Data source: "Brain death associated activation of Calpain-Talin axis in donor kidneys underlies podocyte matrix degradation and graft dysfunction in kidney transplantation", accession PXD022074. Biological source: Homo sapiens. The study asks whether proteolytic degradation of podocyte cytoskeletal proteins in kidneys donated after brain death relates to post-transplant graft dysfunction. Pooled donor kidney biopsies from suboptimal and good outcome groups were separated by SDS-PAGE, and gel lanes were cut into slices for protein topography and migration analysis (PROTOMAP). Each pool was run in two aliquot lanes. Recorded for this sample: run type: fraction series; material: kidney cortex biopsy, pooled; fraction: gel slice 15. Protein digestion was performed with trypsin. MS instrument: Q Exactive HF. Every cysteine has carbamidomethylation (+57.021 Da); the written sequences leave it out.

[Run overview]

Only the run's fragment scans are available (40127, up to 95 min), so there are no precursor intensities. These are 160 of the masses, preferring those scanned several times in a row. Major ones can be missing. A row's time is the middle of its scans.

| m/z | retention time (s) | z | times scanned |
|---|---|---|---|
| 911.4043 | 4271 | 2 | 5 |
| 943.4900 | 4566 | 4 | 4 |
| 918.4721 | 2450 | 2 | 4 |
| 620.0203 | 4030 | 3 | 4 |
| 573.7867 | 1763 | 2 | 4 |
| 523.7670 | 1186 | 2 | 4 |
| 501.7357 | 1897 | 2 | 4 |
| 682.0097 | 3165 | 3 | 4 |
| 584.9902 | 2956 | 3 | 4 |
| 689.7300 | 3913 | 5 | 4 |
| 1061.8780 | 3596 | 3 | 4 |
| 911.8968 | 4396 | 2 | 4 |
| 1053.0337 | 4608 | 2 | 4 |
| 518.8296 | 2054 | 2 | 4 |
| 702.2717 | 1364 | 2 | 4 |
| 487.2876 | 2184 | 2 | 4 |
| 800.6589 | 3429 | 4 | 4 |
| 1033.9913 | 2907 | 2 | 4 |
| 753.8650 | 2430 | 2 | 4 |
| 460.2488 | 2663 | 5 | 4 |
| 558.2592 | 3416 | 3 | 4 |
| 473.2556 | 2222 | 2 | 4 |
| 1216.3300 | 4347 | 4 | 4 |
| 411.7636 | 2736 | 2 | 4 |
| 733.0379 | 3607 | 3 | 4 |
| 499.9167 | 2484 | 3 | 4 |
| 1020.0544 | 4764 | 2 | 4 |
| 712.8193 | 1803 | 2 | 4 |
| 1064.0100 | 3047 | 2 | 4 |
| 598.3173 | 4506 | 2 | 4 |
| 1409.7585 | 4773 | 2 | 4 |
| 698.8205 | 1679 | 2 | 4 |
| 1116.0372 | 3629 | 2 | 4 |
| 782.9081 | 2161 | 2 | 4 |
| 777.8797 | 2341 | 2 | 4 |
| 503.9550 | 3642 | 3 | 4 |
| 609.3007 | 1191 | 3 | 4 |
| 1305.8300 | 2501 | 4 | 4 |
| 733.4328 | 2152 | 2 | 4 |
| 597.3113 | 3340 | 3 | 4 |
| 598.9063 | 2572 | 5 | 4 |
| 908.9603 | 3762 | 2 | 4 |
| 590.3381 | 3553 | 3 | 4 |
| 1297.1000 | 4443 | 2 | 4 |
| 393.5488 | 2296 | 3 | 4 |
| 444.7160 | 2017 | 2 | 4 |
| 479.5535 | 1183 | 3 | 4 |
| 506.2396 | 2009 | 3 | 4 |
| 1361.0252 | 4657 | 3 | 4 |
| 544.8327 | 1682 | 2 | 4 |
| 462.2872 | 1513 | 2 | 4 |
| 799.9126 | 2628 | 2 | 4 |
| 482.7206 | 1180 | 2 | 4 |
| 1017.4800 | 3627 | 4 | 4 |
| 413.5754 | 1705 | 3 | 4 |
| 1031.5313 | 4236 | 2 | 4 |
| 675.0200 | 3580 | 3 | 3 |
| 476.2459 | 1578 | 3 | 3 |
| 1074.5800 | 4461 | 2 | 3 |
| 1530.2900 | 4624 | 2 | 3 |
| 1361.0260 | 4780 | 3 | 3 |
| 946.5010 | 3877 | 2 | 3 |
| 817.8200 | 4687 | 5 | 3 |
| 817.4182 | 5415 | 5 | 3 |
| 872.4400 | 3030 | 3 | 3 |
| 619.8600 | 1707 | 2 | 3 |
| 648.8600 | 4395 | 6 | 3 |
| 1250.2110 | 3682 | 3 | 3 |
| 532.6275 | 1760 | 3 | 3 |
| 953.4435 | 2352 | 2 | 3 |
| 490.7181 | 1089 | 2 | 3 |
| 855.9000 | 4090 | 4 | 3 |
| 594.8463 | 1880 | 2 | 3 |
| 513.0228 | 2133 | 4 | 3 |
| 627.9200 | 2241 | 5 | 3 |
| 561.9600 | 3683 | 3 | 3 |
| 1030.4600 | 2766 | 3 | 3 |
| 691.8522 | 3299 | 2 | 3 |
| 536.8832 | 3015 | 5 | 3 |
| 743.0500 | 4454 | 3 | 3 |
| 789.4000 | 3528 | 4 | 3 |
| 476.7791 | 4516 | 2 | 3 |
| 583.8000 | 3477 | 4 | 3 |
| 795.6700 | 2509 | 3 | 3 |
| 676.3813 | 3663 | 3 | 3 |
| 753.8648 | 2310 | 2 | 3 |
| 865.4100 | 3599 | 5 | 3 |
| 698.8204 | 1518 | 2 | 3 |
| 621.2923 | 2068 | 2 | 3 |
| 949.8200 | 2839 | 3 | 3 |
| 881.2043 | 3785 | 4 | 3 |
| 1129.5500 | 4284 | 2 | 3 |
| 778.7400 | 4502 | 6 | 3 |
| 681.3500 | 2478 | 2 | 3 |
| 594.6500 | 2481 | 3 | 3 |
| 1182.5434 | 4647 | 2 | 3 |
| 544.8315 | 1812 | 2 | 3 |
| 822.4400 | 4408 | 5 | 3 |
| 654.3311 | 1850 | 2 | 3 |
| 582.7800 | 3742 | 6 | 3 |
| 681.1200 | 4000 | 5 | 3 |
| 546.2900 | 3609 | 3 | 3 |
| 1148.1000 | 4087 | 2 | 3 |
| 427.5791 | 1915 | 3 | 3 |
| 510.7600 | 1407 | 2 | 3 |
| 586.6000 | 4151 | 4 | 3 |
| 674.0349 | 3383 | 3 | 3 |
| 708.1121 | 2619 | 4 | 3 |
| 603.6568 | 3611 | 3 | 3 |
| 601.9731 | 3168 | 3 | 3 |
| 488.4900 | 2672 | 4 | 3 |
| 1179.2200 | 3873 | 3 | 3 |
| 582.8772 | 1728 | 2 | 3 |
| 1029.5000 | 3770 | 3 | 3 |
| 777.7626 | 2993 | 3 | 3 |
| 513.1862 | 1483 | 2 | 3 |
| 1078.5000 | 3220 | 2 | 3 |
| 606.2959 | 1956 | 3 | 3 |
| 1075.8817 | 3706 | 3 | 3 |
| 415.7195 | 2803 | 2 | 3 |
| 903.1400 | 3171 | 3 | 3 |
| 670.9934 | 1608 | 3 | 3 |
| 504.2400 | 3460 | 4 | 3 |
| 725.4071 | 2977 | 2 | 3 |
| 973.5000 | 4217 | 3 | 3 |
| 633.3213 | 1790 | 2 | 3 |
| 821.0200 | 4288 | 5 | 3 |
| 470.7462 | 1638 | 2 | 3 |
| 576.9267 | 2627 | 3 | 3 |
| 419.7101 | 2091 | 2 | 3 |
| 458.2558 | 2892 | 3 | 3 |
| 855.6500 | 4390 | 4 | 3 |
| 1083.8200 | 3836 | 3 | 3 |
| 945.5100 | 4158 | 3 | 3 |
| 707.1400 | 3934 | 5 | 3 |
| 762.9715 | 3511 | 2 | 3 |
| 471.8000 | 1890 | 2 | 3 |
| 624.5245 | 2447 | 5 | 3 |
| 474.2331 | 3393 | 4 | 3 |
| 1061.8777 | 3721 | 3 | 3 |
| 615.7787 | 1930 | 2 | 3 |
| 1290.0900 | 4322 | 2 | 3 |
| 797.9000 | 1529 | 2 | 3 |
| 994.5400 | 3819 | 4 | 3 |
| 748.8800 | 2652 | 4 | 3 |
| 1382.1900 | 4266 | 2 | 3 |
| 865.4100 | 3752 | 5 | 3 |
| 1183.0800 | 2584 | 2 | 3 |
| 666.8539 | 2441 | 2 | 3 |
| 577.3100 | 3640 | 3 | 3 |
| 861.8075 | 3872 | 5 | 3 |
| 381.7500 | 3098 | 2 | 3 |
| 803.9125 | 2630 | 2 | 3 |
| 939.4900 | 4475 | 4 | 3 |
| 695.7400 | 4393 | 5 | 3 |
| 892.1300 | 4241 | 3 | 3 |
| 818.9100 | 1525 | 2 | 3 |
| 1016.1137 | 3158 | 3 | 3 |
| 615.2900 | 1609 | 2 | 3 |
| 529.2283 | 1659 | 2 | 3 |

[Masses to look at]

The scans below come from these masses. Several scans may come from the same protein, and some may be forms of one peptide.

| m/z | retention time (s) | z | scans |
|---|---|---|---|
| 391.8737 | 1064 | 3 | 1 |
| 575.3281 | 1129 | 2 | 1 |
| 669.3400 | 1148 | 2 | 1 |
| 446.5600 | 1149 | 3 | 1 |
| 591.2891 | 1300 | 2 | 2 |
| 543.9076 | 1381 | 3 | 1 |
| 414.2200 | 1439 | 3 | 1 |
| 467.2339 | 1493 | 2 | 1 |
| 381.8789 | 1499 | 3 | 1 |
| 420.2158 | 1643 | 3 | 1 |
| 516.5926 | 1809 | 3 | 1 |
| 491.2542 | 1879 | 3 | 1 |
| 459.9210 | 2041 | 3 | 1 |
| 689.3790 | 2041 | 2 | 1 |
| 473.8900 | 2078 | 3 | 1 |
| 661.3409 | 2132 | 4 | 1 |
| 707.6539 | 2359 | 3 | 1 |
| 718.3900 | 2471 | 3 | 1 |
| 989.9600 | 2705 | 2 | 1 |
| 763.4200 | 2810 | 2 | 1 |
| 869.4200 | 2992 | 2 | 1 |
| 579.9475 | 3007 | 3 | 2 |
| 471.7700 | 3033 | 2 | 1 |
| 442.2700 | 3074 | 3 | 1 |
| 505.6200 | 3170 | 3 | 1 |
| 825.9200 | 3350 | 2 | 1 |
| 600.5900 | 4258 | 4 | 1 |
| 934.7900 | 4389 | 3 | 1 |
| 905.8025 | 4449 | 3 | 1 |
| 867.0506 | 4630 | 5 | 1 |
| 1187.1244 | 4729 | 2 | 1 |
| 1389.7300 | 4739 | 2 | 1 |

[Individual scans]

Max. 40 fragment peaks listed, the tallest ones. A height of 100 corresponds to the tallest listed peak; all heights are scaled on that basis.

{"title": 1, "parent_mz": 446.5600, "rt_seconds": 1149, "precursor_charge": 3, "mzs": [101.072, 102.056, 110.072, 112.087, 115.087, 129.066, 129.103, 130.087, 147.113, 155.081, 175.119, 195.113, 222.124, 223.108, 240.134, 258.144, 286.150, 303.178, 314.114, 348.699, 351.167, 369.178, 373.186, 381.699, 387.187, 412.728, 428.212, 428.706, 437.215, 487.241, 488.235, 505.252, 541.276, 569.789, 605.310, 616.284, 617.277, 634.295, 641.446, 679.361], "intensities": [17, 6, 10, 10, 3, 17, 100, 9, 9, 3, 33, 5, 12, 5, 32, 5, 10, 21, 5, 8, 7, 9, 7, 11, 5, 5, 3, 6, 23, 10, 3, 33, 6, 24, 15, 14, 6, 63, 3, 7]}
Match: GAAGGAEQPGPGGRR, 0.90
Protein: Ethanolamine-phosphate cytidylyltransferase (PCYT2, Q99447)
Fragment matches: 101.072 a2 | 102.056 E immonium | 112.087 R-NH3 immonium | 129.066 b2 | 175.119 y1 | 348.699 y7^2+ | 412.728 y8^2+ | 541.276 y11^2+ | 569.789 y12^2+ | 605.310 y13^2+ | 679.361 y7-NH3

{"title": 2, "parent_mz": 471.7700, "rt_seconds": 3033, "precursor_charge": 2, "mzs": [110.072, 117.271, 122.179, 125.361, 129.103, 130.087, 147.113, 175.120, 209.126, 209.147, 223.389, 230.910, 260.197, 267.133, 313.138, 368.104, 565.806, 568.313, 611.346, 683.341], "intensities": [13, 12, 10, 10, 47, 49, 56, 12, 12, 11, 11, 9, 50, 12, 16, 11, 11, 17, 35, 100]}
Match: KYYLDLK, 0.70; else something unlisted, 0.30
Protein: Transcriptional regulator protein Pur-beta (PURB, Q96QR8) (or a close relative), if the peptide is right
Fragment matches: 129.103 y1-H2O | 130.087 y1-NH3 | 147.113 y1 | 260.197 y2 | 568.313 b4 | 683.341 b5

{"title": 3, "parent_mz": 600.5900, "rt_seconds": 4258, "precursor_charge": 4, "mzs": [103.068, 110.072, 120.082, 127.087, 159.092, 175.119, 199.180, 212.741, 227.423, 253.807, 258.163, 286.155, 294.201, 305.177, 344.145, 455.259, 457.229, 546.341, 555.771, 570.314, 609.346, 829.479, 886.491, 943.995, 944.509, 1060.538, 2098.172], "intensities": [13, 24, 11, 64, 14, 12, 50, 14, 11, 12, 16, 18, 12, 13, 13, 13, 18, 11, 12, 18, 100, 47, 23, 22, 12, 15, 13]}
Match: VWLIDDILEKINSHLPSHIR picked at isotope +1, 0.90
Protein: Pseudouridylate synthase 1 homolog (PUS1, Q9Y606)
Fragment matches: 110.072 H immonium | 159.092 W immonium | 175.119 y1 | 258.163 a2 | 286.155 b2 | 305.177 y5^2+ | 344.145 int. IDD | 457.229 int. LIDD | 609.346 y5 | 886.491 y15^2+

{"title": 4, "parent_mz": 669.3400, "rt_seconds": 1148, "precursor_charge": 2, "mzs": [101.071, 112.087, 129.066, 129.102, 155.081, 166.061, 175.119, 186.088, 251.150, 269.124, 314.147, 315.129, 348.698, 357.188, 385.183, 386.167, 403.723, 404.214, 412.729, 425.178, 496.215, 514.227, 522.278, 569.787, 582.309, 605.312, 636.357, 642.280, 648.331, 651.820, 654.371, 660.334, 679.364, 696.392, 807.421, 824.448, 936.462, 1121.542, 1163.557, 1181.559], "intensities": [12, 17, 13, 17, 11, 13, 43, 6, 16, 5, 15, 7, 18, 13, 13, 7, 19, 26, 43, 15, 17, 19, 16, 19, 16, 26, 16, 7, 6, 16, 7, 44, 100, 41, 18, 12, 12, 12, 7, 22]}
Same neutral mass as scan 1, in a different charge state and at about the same time. Recurring here: scan 1's b2, y1, y7^2+, y8^2+, y12^2+ and y13^2+.
Match: GAAGGAEQPGPGGRR, 0.99
Protein: Ethanolamine-phosphate cytidylyltransferase (PCYT2, Q99447)
Fragment matches: 101.071 a2 | 112.087 R-NH3 immonium | 129.066 b2 | 155.081 int. PG | 175.119 y1 | 186.088 int. AGG | 269.124 int. GPGG | 314.147 b5 | 315.129 int. GGAE | 348.698 y7^2+ | 357.188 a6 | 385.183 b6 | 386.167 int. GAEQ | 404.214 y8-NH3^2+ | 412.729 y8^2+ | 496.215 b7-H2O | 514.227 b7 | 522.278 int. PGPGGR | 569.787 y12^2+ | 582.309 y6-NH3 | 605.312 y13^2+ | 642.280 b8 | 660.334 p-H2O^2+ | 679.364 y7-NH3 | 696.392 y7 | 807.421 y8-NH3 | 824.448 y8 | 936.462 y9-NH3 | 1121.542 y12-NH3 | 1163.557 b14

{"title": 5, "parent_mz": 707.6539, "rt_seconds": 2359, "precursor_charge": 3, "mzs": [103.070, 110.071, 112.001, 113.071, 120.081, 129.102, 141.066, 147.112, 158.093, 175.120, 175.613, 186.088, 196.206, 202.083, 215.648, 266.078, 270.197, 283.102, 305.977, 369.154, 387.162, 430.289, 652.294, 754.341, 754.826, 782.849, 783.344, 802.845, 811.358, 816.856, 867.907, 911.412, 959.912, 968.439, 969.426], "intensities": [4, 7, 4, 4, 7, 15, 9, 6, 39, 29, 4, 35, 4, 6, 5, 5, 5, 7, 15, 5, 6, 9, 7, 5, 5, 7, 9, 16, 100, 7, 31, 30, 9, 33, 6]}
Match: no peptide assigned

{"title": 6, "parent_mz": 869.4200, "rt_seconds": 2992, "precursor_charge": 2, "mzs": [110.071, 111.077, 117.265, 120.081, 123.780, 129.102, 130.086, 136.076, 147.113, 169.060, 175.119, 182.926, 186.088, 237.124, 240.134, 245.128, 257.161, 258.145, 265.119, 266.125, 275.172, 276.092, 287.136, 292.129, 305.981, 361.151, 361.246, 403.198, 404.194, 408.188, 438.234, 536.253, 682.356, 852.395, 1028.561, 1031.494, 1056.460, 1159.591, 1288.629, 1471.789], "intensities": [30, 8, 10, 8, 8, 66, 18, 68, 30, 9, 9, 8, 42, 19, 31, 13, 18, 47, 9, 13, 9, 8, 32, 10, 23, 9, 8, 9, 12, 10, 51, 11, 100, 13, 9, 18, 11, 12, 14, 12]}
Match: ANTYEKYWPFYQK, 0.99
Protein: Glycine amidinotransferase, mitochondrial (GATM, P50440)
Fragment matches: 120.081 F immonium | 129.102 y1-H2O | 130.086 y1-NH3 | 136.076 Y immonium | 147.113 y1 | 169.060 b2-NH3 | 186.088 b2 | 237.124 int. TY-CO | 245.128 int. PF | 257.161 y2-H2O | 258.145 y2-NH3 | 265.119 int. TY | 275.172 y2 | 287.136 b3 | 292.129 int. YQ | 408.188 int. PFY | 438.234 y3 | 536.253 int. PFYQ | 682.356 y5 | 852.395 b7-H2O | 1031.494 y7 | 1056.460 b8 | 1159.591 y8 | 1288.629 y9

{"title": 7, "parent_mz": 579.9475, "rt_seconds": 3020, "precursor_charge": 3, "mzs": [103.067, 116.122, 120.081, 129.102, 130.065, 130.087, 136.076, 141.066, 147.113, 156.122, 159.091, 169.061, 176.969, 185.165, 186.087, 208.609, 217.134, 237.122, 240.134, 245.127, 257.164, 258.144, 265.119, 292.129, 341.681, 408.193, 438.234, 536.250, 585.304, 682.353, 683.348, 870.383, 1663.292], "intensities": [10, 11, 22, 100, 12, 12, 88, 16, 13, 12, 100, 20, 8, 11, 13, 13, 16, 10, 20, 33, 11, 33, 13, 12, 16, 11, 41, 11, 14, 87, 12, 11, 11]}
The same neutral mass as scan 6, in a different charge state and at about the same time. Recurring here: that scan's b2, y1, y3 and y5.
Match: ANTYEKYWPFYQK, 0.99
Protein: Glycine amidinotransferase, mitochondrial (GATM, P50440)
Fragment matches: 120.081 F immonium | 129.102 y1-H2O | 130.087 y1-NH3 | 136.076 Y immonium | 147.113 y1 | 159.091 W immonium | 169.061 b2-NH3 | 186.087 b2 | 217.134 int. PF-CO | 237.122 int. TY-CO | 245.127 int. PF | 258.144 y2-NH3 | 265.119 int. TY | 292.129 int. YQ | 341.681 y5^2+ | 408.193 int. PFY | 438.234 y3 | 536.250 int. PFYQ | 585.304 y4 | 682.353 y5

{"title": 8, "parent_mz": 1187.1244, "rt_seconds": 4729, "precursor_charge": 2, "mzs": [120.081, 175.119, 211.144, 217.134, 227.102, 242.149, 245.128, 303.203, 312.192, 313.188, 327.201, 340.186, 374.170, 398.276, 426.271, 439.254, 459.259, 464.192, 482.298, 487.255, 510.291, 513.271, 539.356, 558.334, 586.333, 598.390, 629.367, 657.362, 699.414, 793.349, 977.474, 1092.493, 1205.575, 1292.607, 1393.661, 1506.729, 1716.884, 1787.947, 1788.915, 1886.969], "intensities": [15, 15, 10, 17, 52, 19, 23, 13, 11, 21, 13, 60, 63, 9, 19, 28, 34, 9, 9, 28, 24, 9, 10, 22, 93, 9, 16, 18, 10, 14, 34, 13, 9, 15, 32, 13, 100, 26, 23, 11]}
Match: FPEIVAPLLTSIDAISLECER, 0.99
Protein: Mevalonate kinase (MVK, Q03426)
Fragment matches: 120.081 F immonium | 175.119 y1 | 211.144 int. PL | 217.134 a2 | 227.102 int. PE | 245.128 b2 | 340.186 int. PEI | 374.170 b3 | 439.254 int. PEIV | 459.259 a4 | 464.192 y3 | 487.255 b4 | 510.291 int. PEIVA | 586.333 b5 | 629.367 a6 | 657.362 b6 | 793.349 y6 | 977.474 y8 | 1092.493 y9 | 1205.575 y10 | 1292.607 y11 | 1393.661 y12 | 1506.729 y13 | 1716.884 y15 | 1787.947 y16 | 1886.969 y17

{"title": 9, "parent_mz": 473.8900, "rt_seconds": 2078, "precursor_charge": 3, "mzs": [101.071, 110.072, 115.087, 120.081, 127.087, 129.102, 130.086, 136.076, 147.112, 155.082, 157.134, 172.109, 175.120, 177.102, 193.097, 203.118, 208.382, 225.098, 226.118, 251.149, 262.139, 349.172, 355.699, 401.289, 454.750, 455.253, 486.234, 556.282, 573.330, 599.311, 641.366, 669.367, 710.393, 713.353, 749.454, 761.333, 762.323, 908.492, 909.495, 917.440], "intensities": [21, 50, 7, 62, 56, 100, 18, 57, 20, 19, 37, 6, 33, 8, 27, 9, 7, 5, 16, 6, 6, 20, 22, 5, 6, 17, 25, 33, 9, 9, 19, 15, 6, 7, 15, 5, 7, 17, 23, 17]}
Match: GPQGYGFNLHSDK, 0.90
Protein: Na(+)/H(+) exchange regulatory cofactor NHE-RF2 (NHERF2, Q15599)
Fragment matches: 101.071 Q immonium | 110.072 H immonium | 120.081 F immonium | 127.087 a2 | 129.102 y1-H2O | 130.086 y1-NH3 | 136.076 Y immonium | 147.112 y1 | 155.082 b2 | 225.098 int. HS | 226.118 int. PQ | 251.149 int. LH | 262.139 y2 | 349.172 y3 | 486.234 y4 | 599.311 y5 | 713.353 y6 | 917.440 y8
Probable co-eluting peptide: LRDNGLLAKPTHGDIIR, 4+, precursor 473.02. Ions: 175.120 y1 | 401.289 y3 | 556.282 b5 | 573.330 y5 | 669.367 b6 | 710.393 y6 | 908.492 y8

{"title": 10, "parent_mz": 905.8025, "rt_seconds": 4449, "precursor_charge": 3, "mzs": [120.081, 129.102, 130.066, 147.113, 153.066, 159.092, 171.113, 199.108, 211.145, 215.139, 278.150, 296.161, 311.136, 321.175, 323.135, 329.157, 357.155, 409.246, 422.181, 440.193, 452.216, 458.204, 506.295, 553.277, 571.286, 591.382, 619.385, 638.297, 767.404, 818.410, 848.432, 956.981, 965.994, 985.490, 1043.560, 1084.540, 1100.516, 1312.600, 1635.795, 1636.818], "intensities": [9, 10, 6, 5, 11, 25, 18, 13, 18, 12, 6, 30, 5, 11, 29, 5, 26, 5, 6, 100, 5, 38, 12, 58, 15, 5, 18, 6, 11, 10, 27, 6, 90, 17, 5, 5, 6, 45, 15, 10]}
Match: [Acetyl]-AGWTIITPPTPIIPDDHPLWMSSK, 0.90
Protein: Glycine amidinotransferase, mitochondrial (GATM, P50440)
Fragment matches: 129.102 y1-H2O | 147.113 y1 | 153.066 b2-H2O | 159.092 W immonium | 171.113 int. TP-CO | 199.108 int. TP | 211.145 int. PI | 215.139 int. TI | 278.150 int. TPP-H2O | 296.161 int. TPP | 311.136 y5-NH3^2+ | 321.175 y3 | 329.157 a3 | 357.155 b3 | 409.246 int. ITPP | 440.193 b4-H2O | 452.216 y4 | 458.204 b4 | 506.295 int. PPTPI | 553.277 b5-H2O | 571.286 b5 | 638.297 y5 | 767.404 b7-H2O | 818.410 y14^2+ | 848.432 y7 | 956.981 y17-H2O^2+ | 965.994 y17^2+ | 985.490 y8 | 1100.516 y9 | 1312.600 y11 | 1635.795 y14

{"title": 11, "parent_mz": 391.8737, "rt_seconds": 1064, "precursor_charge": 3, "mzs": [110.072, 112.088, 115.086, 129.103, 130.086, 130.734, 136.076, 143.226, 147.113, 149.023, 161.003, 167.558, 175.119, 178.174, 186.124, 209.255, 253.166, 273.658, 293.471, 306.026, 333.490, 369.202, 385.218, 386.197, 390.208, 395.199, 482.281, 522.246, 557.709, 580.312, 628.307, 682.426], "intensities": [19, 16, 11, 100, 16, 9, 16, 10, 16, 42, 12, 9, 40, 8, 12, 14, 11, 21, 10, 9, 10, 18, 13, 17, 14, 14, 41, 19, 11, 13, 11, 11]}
Match: IRDQDRNTR, 0.95
Protein: Isoform B of SWI/SNF-related matrix-associated actin-dependent regulator of chromatin subfamily B member 1 (SMARCB1, Q12824-2) (or a close relative)
Fragment matches: 112.088 R-NH3 immonium | 175.119 y1 | 253.166 b2-NH3 | 273.658 y4^2+ | 385.218 b3 | 386.197 p-NH3^3+ | 390.208 y3 | 395.199 y6^2+ | 522.246 y8-NH3^2+ | 628.307 b5

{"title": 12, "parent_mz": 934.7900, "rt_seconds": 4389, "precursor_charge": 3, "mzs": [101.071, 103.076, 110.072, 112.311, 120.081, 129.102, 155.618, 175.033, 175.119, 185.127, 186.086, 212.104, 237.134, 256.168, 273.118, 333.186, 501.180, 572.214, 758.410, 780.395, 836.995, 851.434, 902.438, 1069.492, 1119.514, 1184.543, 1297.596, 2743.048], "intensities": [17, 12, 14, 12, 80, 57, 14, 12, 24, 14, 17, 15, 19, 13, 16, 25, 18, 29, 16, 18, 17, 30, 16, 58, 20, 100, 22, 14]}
Match: GEIKLCDFGVSGQLIDSMANSFVGTR picked at isotope +1, 0.85; else GEIKLCDFGVSGQ[Deamidated]LIDSMANSFVGTR, 0.05
Protein: Dual specificity mitogen-activated protein kinase kinase 1 (MAP2K1, Q02750) (or a close relative)
Fragment matches under the best match: 101.071 Q immonium | 120.081 F immonium | 175.119 y1 | 186.086 int. GQ | 273.118 int. SGQ | 333.186 y3 | 780.395 y7 | 851.434 y8 | 1069.492 y10 | 1184.543 y11 | 1297.596 y12

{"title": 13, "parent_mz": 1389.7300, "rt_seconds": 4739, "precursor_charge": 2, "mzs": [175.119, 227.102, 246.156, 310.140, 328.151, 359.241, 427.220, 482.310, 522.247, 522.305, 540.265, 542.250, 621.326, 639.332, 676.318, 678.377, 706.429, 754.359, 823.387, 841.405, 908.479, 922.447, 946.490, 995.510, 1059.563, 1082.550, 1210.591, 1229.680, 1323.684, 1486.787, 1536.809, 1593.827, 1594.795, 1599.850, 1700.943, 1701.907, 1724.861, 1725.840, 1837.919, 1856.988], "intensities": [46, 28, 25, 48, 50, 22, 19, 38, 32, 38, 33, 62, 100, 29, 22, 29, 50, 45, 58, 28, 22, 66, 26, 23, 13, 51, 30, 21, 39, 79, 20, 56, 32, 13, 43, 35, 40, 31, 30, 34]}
Match: GMGSTFIVQGVTLGAEGIISEFTPLPR picked at isotope +1, 0.80; else GMGSTFIVQ[Deamidated]GVTLGAEGIISEFTPLPR, 0.05
Protein: Mitochondrial outer membrane protein SLC25A46 (SLC25A46, Q96AG3)
Fragment matches under the best match: 175.119 y1 | 482.310 y4 | 676.318 b7-H2O | 946.490 y8 | 1059.563 y9 | 1229.680 y11 | 1486.787 y14 | 1599.850 y15 | 1700.943 y16 | 1856.988 y18

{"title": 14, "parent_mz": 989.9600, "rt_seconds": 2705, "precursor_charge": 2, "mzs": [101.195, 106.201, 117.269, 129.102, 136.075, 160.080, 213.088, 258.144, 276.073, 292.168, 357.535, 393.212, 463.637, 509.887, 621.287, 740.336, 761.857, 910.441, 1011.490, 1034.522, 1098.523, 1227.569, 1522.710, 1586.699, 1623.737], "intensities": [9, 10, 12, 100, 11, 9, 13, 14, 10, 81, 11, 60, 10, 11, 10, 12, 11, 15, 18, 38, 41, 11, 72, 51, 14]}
Match: YKTPDFESTGLYSAM[Oxidation]PR, 0.90
Protein: Glycine amidinotransferase, mitochondrial (GATM, P50440)
Fragment matches: 136.075 Y immonium | 213.088 int. PD | 292.168 b2 | 393.212 b3 | 740.336 y6 | 910.441 y8 | 1011.490 y9 | 1034.522 y10-CH4SO | 1098.523 y10 | 1227.569 y11 | 1522.710 y14-CH4SO | 1586.699 y14

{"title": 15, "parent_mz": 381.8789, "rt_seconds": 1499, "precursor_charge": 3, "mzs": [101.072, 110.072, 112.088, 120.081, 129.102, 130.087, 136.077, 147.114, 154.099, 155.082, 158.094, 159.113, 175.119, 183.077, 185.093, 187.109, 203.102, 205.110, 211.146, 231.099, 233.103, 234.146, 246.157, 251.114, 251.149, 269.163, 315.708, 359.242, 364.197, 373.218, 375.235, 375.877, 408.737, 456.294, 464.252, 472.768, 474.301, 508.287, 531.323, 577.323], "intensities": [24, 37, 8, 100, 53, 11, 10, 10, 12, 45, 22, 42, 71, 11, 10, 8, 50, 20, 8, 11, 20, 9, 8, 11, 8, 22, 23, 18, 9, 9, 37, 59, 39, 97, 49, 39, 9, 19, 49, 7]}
Match: QAQADRVSLR, 0.99
Protein: HLA class I histocompatibility antigen, C alpha chain (HLA-C, P10321)
Fragment matches: 101.072 a1 | 112.088 R-NH3 immonium | 158.094 y1-NH3 | 159.113 int. VS-CO | 175.119 y1 | 183.077 b2-NH3 | 187.109 int. VS | 315.708 y5^2+ | 373.218 y6^2+ | 375.235 y3 | 375.877 p-H2O^3+ | 408.737 y7^2+ | 456.294 y4-H2O | 464.252 y8-NH3^2+ | 472.768 y8^2+ | 474.301 y4 | 508.287 y9^2+

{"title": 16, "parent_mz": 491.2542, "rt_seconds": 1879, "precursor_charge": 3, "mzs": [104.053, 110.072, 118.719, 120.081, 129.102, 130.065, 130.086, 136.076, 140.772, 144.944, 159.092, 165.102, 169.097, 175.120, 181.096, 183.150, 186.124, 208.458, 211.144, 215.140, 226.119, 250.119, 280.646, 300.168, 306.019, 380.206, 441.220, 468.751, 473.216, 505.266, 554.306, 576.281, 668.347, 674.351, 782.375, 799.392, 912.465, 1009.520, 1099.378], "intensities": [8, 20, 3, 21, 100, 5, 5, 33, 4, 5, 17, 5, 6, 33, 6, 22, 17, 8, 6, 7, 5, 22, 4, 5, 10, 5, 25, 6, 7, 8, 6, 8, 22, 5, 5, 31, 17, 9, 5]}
Match: GKNYPIMNLHER, 0.99
Protein: Ethanolamine-phosphate cytidylyltransferase (PCYT2, Q99447)
Fragment matches: 104.053 M immonium | 110.072 H immonium | 136.076 Y immonium | 169.097 b2-NH3 | 175.120 y1 | 183.150 int. PI-CO | 186.124 b2 | 211.144 int. PI | 280.646 b5^2+ | 300.168 b3 | 441.220 y3 | 505.266 y8^2+ | 554.306 y4 | 576.281 b10-NH3^2+ | 668.347 y5 | 799.392 y6 | 912.465 y7 | 1009.520 y8

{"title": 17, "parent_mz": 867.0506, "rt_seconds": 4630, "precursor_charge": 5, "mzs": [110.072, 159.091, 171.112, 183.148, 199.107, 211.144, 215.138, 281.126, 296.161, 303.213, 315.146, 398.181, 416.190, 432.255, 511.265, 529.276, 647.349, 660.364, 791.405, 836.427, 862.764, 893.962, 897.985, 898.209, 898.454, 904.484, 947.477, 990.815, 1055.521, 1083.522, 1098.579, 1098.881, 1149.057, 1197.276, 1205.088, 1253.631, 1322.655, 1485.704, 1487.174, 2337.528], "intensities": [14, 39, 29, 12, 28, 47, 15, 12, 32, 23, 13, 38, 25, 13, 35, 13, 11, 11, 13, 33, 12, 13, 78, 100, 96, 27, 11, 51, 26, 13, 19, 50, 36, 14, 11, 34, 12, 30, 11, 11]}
Match: unidentified

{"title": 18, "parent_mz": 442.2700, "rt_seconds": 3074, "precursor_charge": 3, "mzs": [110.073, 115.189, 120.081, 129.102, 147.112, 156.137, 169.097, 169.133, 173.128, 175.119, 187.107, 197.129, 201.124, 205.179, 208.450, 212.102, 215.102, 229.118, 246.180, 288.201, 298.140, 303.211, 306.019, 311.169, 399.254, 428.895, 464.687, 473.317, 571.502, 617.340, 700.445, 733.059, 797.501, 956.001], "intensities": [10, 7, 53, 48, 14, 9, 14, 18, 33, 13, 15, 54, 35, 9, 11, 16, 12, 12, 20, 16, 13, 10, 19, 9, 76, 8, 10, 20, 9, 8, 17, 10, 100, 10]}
Match: VDLSLPNIGIKR, 0.99
Protein: Mevalonate kinase (MVK, Q03426)
Fragment matches: 175.119 y1 | 187.107 a2 | 215.102 b2 | 303.211 y2 | 399.254 y7^2+ | 473.317 y4 | 700.445 y6 | 797.501 y7

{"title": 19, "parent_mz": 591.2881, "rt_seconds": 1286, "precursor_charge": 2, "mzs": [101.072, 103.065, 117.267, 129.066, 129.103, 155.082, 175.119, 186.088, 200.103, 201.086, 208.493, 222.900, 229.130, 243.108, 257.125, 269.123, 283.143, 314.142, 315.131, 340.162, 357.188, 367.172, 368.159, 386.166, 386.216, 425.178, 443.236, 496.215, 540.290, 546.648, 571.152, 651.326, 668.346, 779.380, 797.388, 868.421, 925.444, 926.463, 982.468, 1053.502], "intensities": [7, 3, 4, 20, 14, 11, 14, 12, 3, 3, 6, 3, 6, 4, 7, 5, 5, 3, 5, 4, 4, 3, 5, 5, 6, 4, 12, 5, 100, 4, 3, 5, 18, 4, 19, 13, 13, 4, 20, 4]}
Relative to scan 4, the neutral mass is about 156.10 Da lighter. Recurring here: scan 4's b2, b5 and y1. Shifted by that mass: scan 4's y7 to 540.290 (y6 here), y8 to 668.346 (y7 here).
Match: GAAGGAEQPGPGGR, 0.99
Protein: Ethanolamine-phosphate cytidylyltransferase (PCYT2, Q99447)
Fragment matches: 101.072 a2 | 129.066 b2 | 155.082 int. PG | 175.119 y1 | 186.088 int. AGG | 200.103 b3 | 201.086 int. AE | 229.130 a4 | 257.125 b4 | 269.123 int. GPGG | 314.142 b5 | 315.131 int. GGAE | 367.172 b6-H2O | 386.166 int. GAEQ | 386.216 y4 | 443.236 y5 | 496.215 b7-H2O | 540.290 y6 | 651.326 y7-NH3 | 668.346 y7 | 779.380 y8-H2O | 797.388 y8 | 868.421 y9 | 925.444 y10 | 982.468 y11 | 1053.502 y12

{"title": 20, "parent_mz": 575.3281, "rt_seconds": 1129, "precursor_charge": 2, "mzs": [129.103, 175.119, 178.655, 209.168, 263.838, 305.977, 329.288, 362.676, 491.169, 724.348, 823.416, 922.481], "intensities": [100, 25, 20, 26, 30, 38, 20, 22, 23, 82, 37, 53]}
Match: KVVVSHSTHR, 0.90
Protein: Eukaryotic translation initiation factor 3 subunit M (EIF3M, Q7L2H7)
Fragment matches: 175.119 y1 | 362.676 y6^2+ | 724.348 y6 | 823.416 y7 | 922.481 y8

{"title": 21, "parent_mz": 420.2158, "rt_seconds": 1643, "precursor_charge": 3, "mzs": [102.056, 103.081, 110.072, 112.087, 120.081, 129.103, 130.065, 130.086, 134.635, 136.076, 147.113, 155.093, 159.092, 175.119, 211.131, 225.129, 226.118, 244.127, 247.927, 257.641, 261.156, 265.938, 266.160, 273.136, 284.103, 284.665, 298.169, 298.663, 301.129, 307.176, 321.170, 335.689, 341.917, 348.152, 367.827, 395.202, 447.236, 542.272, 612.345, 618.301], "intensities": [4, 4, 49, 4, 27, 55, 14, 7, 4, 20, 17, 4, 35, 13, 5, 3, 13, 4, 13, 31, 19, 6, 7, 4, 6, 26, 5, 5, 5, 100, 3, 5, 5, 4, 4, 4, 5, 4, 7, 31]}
Match: HKEFVGNWNK, 0.99
Protein: Lactadherin (MFGE8, Q08431)
Fragment matches: 102.056 E immonium | 110.072 H immonium | 120.081 F immonium | 129.103 y1-H2O | 130.086 y1-NH3 | 147.113 y1 | 159.092 W immonium | 244.127 y2-NH3 | 261.156 y2 | 266.160 b2 | 321.170 b5^2+ | 395.202 b3 | 447.236 y3 | 542.272 b4 | 618.301 y5

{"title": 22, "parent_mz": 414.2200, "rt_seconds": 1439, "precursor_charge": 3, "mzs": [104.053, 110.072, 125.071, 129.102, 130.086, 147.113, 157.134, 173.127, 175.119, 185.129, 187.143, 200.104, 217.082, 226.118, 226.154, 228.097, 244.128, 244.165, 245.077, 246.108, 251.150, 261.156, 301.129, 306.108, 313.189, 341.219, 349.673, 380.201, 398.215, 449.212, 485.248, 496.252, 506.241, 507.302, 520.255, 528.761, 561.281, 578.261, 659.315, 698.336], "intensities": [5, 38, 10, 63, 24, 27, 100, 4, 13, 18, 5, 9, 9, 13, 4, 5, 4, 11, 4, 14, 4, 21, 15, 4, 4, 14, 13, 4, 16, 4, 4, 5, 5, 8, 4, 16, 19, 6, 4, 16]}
Match: ALSGTIHYHNK, 0.99
Protein: Glycerol-3-phosphate acyltransferase 3 (GPAT3, Q53EU6)
Fragment matches: 110.072 H immonium | 129.102 y1-H2O | 130.086 y1-NH3 | 147.113 y1 | 157.134 a2 | 185.129 b2 | 228.097 int. SGT-H2O | 244.128 y2-NH3 | 244.165 a3 | 246.108 int. SGT | 251.150 int. IH | 261.156 y2 | 301.129 int. HY | 349.673 y5^2+ | 380.201 y3-H2O | 398.215 y3 | 485.248 y8^2+ | 520.255 y9-NH3^2+ | 528.761 y9^2+ | 561.281 y4 | 698.336 y5

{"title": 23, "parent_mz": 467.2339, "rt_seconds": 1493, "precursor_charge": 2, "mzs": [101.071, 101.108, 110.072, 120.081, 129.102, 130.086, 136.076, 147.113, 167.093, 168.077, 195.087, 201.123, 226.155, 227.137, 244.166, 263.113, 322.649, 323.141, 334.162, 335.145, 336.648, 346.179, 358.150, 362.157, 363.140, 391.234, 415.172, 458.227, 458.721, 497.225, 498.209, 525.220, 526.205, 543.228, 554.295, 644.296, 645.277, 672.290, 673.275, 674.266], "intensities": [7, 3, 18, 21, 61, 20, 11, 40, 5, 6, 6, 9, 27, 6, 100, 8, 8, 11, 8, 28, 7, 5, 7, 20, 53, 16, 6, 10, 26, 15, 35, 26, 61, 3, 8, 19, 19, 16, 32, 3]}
Match: QGGHYFPK, 0.99
Protein: Glycine amidinotransferase, mitochondrial (GATM, P50440)
Fragment matches: 101.071 a1 | 101.108 K immonium | 110.072 H immonium | 120.081 F immonium | 129.102 y1-H2O | 130.086 y1-NH3 | 136.076 Y immonium | 147.113 y1 | 167.093 int. GH-CO | 168.077 b2-H2O | 195.087 int. GH | 226.155 y2-H2O | 227.137 y2-NH3 | 244.166 y2 | 263.113 b5-H2O^2+ | 336.648 b6-H2O^2+ | 346.179 y5^2+ | 358.150 int. GHY | 362.157 b4-H2O | 363.140 b4-NH3 | 391.234 y3 | 415.172 int. GGHY | 458.227 p-H2O^2+ | 458.721 p-NH3^2+ | 525.220 b5-H2O | 526.205 b5-NH3 | 543.228 b5 | 554.295 y4 | 672.290 b6-H2O | 673.275 b6-NH3

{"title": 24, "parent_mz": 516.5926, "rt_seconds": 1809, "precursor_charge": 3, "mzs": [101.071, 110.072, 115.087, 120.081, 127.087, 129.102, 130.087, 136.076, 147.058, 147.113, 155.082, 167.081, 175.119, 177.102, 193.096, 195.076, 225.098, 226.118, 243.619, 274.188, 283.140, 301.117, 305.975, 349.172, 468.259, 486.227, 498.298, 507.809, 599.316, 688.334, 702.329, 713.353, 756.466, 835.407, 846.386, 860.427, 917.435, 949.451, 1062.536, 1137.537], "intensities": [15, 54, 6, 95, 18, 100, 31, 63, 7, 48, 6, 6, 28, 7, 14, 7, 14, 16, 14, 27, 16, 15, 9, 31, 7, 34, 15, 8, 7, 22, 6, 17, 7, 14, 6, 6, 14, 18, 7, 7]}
Compared with scan 9, this peptide measures about 128.11 Da heavier. Recurring here: scan 9's y1, y3, y4, y5, y6 and y8.
Match: KGPQGYGFNLHSDK, 0.99
Protein: Na(+)/H(+) exchange regulatory cofactor NHE-RF2 (NHERF2, Q15599)
Fragment matches: 101.071 Q immonium | 110.072 H immonium | 120.081 F immonium | 127.087 int. GP-CO | 129.102 y1-H2O | 130.087 y1-NH3 | 136.076 Y immonium | 147.113 y1 | 155.082 int. GP | 225.098 int. HS | 226.118 b5-NH3^2+ | 243.619 y4^2+ | 283.140 int. GPQ | 349.172 y3 | 468.259 b5 | 486.227 y4 | 599.316 y5 | 688.334 b7 | 713.353 y6 | 835.407 b8 | 860.427 y7 | 917.435 y8 | 949.451 b9 | 1062.536 b10 | 1137.537 y10

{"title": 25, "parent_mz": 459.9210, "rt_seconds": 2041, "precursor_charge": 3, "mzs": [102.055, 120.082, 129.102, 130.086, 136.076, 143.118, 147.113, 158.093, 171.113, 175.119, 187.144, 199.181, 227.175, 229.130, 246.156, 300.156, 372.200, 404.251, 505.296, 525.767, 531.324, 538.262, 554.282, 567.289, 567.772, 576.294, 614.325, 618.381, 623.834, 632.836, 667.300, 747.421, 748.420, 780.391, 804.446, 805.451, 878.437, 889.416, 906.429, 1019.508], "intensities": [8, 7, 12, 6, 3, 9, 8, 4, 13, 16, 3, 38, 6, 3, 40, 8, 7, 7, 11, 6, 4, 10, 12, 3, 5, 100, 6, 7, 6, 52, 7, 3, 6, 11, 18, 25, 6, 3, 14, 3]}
Match: IITNRLEYEAR, 0.99
Protein: Ethanolamine-phosphate cytidylyltransferase (PCYT2, Q99447)
Fragment matches: 102.055 E immonium | 136.076 Y immonium | 158.093 y1-NH3 | 175.119 y1 | 199.181 a2 | 227.175 b2 | 229.130 y2-NH3 | 246.156 y2 | 372.200 int. TNR | 525.767 y8^2+ | 538.262 y4 | 567.289 y9-H2O^2+ | 576.294 y9^2+ | 623.834 y10-H2O^2+ | 632.836 y10^2+ | 667.300 y5 | 780.391 y6

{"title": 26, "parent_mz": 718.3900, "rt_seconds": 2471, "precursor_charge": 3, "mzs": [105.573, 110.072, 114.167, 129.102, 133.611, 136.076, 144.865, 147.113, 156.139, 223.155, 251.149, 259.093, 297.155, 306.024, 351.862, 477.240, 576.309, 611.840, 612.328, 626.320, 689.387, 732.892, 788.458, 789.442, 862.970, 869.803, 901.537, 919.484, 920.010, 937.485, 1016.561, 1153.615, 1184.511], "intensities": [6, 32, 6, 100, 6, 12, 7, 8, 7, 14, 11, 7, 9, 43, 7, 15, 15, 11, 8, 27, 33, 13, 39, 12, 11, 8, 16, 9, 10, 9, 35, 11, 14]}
Match: DAKLDKSQIHDIVLVGGSTR picked at isotope +1, 0.65; else DAKLDKSQ[Deamidated]IHDIVLVGGSTR, 0.20; else something unlisted, 0.15
Protein: Heat shock cognate 71 kDa protein (HSPA8, P11142)
Fragment matches under the best match: 110.072 H immonium | 223.155 int. IH-CO | 251.149 int. IH | 297.155 b3-H2O | 477.240 y5 | 576.309 y6 | 626.320 b11^2+ | 689.387 y7 | 732.892 y14-NH3^2+ | 788.458 y8 | 862.970 y16^2+ | 901.537 y9 | 1016.561 y10 | 1153.615 y11

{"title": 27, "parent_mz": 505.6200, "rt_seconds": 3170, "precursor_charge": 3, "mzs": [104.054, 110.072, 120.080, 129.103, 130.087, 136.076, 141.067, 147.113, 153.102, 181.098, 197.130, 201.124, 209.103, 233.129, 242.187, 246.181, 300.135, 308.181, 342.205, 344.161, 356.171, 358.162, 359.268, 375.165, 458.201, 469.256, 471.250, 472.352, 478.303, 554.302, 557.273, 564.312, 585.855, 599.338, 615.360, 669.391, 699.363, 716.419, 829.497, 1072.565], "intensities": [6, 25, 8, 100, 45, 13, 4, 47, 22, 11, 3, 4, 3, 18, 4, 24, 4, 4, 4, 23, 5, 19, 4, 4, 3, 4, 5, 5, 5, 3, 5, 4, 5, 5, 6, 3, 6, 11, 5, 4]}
Match: ADLKQLMVHAFIK picked at isotope +1, 0.75; else something unlisted, 0.25
Protein: Dual specificity mitogen-activated protein kinase kinase 1 (MAP2K1, Q02750), if the peptide is right
Fragment matches: 104.054 M immonium | 110.072 H immonium | 120.080 F immonium | 129.103 y1-H2O | 130.087 y1-NH3 | 147.113 y1 | 242.187 y2-H2O | 308.181 y5^2+ | 356.171 int. HAF | 469.256 int. HAFI | 478.303 y4 | 554.302 b10^2+ | 599.338 y10-NH3^2+ | 615.360 y5 | 669.391 b6

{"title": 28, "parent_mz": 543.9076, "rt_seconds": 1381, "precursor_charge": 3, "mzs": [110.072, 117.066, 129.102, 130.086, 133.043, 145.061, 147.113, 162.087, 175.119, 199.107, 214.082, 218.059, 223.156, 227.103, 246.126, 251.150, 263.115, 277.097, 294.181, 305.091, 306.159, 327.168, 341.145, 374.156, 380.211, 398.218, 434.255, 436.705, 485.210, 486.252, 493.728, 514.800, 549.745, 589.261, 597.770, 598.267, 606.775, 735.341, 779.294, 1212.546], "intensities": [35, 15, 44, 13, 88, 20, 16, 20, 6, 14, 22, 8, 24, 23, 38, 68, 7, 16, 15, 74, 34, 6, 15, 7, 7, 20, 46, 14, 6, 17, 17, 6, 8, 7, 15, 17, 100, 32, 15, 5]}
Match: SGCIPENHGEDMRK, 0.99
Protein: Pseudouridylate synthase 1 homolog (PUS1, Q9Y606)
Fragment matches: 110.072 H immonium | 117.066 a2 | 129.102 y1-H2O | 130.086 y1-NH3 | 133.043 C(cam) immonium | 145.061 b2 | 147.113 y1 | 199.107 int. PE-CO | 218.059 int. GC | 227.103 int. PE | 277.097 a3 | 305.091 b3 | 341.145 int. PEN | 434.255 y3 | 436.705 y7^2+ | 485.210 y8-NH3^2+ | 493.728 y8^2+ | 597.770 y10-H2O^2+ | 598.267 y10-NH3^2+ | 606.775 y10^2+ | 735.341 y6 | 1212.546 y10

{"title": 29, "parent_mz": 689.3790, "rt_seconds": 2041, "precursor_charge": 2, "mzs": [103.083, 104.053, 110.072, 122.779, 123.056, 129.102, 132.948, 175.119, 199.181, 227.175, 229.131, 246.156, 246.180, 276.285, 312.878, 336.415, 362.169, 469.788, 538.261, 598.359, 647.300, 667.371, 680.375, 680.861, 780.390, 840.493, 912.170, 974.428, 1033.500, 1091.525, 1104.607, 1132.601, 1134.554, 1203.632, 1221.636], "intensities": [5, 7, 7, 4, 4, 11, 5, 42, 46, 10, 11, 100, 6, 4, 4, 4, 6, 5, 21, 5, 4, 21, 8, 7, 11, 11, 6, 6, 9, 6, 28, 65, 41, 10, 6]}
Same neutral mass as scan 25, in a different charge state and at about the same time. Recurring here: that scan's b2, y1, y2, y4 and y6.
Match: IITNRLEYEAR, 0.99
Protein: Ethanolamine-phosphate cytidylyltransferase (PCYT2, Q99447)
Fragment matches: 175.119 y1 | 199.181 a2 | 227.175 b2 | 229.131 y2-NH3 | 246.156 y2 | 538.261 y4 | 680.375 p-H2O^2+ | 680.861 p-NH3^2+ | 780.390 y6 | 840.493 b7 | 1033.500 y8-NH3 | 1104.607 a9 | 1132.601 b9 | 1134.554 y9-NH3 | 1203.632 b10

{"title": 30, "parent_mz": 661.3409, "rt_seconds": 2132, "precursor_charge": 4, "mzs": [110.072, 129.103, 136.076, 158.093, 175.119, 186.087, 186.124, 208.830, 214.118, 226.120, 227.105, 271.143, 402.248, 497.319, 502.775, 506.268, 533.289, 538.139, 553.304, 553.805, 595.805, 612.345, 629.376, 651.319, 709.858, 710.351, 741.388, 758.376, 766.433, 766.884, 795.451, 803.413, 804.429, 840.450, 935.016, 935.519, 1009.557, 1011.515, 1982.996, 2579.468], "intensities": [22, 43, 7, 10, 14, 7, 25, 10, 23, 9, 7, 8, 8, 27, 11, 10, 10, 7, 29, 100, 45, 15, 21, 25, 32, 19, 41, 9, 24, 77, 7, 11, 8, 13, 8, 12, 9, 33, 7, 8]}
Match: AGDRLVEVNGVNVEGETHHQVVQR, 0.99
Protein: Na(+)/H(+) exchange regulatory cofactor NHE-RF2 (NHERF2, Q15599)
Fragment matches: 110.072 H immonium | 158.093 y1-NH3 | 175.119 y1 | 186.124 int. VN-CO | 214.118 int. VN | 271.143 int. VNG | 402.248 y3 | 502.775 y8^2+ | 506.268 b10^2+ | 595.805 y10^2+ | 612.345 b6 | 629.376 y5 | 651.319 y11-H2O^2+ | 709.858 y12^2+ | 741.388 b7 | 758.376 y13-NH3^2+ | 766.433 y6 | 766.884 y13^2+ | 840.450 b8 | 1011.515 b10

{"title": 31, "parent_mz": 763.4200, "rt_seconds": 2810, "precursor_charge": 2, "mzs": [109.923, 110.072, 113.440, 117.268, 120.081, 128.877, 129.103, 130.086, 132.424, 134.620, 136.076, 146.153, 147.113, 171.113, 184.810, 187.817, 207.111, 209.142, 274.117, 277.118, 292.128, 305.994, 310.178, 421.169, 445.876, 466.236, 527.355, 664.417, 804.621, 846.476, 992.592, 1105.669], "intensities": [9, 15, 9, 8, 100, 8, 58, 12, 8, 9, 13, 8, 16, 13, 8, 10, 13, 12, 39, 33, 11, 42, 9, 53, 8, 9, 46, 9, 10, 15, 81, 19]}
Match: GSFEIGGTIHPVAIK, 0.90
Protein: Glycerol-3-phosphate acyltransferase 3 (GPAT3, Q53EU6)
Fragment matches: 110.072 H immonium | 120.081 F immonium | 129.103 y1-H2O | 130.086 y1-NH3 | 147.113 y1 | 171.113 int. IG | 274.117 b3-H2O | 277.118 int. FE | 292.128 b3 | 421.169 b4 | 527.355 y5 | 664.417 y6 | 992.592 y10 | 1105.669 y11

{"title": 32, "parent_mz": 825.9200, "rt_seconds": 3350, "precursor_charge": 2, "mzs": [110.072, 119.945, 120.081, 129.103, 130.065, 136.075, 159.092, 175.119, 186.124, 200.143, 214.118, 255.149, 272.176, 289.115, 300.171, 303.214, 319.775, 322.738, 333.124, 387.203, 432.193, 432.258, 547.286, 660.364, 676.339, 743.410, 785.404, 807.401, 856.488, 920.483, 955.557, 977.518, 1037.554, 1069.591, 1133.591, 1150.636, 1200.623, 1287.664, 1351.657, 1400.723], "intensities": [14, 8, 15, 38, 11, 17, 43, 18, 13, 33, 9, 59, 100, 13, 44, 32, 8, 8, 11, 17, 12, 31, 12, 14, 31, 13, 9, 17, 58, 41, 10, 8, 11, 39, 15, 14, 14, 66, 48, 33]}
Match: WLSMNVLM[Oxidation]LDEKR, 0.99
Protein: Glycine amidinotransferase, mitochondrial (GATM, P50440)
Fragment matches: 159.092 W immonium | 175.119 y1 | 186.124 int. NV-CO | 214.118 int. NV | 272.176 a2 | 300.171 b2 | 303.214 y2 | 333.124 int. SMN | 387.203 b3 | 432.193 int. SMNV | 432.258 y3 | 547.286 y4 | 660.364 y5 | 676.339 y11^2+ | 743.410 y6-CH4SO | 807.401 y6 | 856.488 y7-CH4SO | 920.483 y7 | 955.557 y8-CH4SO | 1133.591 y9 | 1351.657 y11

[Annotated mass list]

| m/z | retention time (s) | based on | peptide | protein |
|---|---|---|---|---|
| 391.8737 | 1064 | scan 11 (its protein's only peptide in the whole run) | IRDQDRNTR | SMARCB1 (or a close relative) (rests on one peptide) |
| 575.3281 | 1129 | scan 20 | KVVVSHSTHR | EIF3M |
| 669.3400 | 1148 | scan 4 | GAAGGAEQPGPGGRR | PCYT2 |
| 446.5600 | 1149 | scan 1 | GAAGGAEQPGPGGRR | PCYT2 |
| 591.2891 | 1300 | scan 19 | GAAGGAEQPGPGGR | PCYT2 |
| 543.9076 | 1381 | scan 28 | SGCIPENHGEDMRK | PUS1 |
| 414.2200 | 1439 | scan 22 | ALSGTIHYHNK | GPAT3 |
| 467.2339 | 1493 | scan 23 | QGGHYFPK | GATM |
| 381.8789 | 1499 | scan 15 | QAQADRVSLR | HLA-C |
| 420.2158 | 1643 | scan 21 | HKEFVGNWNK | MFGE8 |
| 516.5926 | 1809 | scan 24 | KGPQGYGFNLHSDK | NHERF2 |
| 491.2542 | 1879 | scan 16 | GKNYPIMNLHER | PCYT2 |
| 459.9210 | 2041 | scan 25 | IITNRLEYEAR | PCYT2 |
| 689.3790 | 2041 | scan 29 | IITNRLEYEAR | PCYT2 |
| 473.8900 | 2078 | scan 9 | GPQGYGFNLHSDK | NHERF2 |
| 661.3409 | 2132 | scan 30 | AGDRLVEVNGVNVEGETHHQVVQR | NHERF2 |
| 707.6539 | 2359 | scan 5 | unassigned | - |
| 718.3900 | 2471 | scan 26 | DAKLDKSQIHDIVLVGGSTR picked at isotope +1 (uncertain) | HSPA8 |
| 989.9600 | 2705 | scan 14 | YKTPDFESTGLYSAM[Oxidation]PR | GATM |
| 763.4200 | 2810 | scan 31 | GSFEIGGTIHPVAIK | GPAT3 |
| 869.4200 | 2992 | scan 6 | ANTYEKYWPFYQK | GATM |
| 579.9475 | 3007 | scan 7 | ANTYEKYWPFYQK | GATM |
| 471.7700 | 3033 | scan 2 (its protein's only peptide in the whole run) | KYYLDLK (uncertain) | PURB (or a close relative), if the peptide is right (rests on one peptide) |
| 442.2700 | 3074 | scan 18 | VDLSLPNIGIKR | MVK |
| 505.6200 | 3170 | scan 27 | ADLKQLMVHAFIK picked at isotope +1 (uncertain) | MAP2K1, if the peptide is right |
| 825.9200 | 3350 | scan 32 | WLSMNVLM[Oxidation]LDEKR | GATM |
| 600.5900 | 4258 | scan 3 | VWLIDDILEKINSHLPSHIR picked at isotope +1 | PUS1 |
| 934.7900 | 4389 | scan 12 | GEIKLCDFGVSGQLIDSMANSFVGTR picked at isotope +1 | MAP2K1 (or a close relative) |
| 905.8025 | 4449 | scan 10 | [Acetyl]-AGWTIITPPTPIIPDDHPLWMSSK | GATM |
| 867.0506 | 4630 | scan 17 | unassigned | - |
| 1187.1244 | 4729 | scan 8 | FPEIVAPLLTSIDAISLECER | MVK |
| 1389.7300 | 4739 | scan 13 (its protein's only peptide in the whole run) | GMGSTFIVQGVTLGAEGIISEFTPLPR picked at isotope +1 (uncertain) | SLC25A46 (rests on one peptide) |

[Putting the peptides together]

- Scans 1, 4, 16, 19, 25 and 29: 4 peptides of Ethanolamine-phosphate cytidylyltransferase (PCYT2, Q99447). These scans cover residues 7-21, 260-271 and 349-359 of its 389 residues.
- Scans 3 and 28: 2 peptides of Pseudouridylate synthase 1 homolog (PUS1, Q9Y606). These scans cover residues 123-136 and 160-179 of its 427 residues.
- Scans 6, 7, 10, 14, 23 and 32: 5 peptides of Glycine amidinotransferase, mitochondrial (GATM, P50440). These scans cover residues 97-117, 153-169 and 333-369 of its 423 residues.
- Scans 8 and 18: 2 peptides of Mevalonate kinase (MVK, Q03426). These scans cover residues 49-60 and 257-277 of its 396 residues.
- Scans 9, 24 and 30: 3 peptides of Na(+)/H(+) exchange regulatory cofactor NHE-RF2 (NHERF2, Q15599). These scans cover residues 52-75 and 156-169 of its 337 residues.
- Scans 22 and 31: 2 peptides of Glycerol-3-phosphate acyltransferase 3 (GPAT3, Q53EU6). These scans cover residues 205-215 and 318-332 of its 434 residues.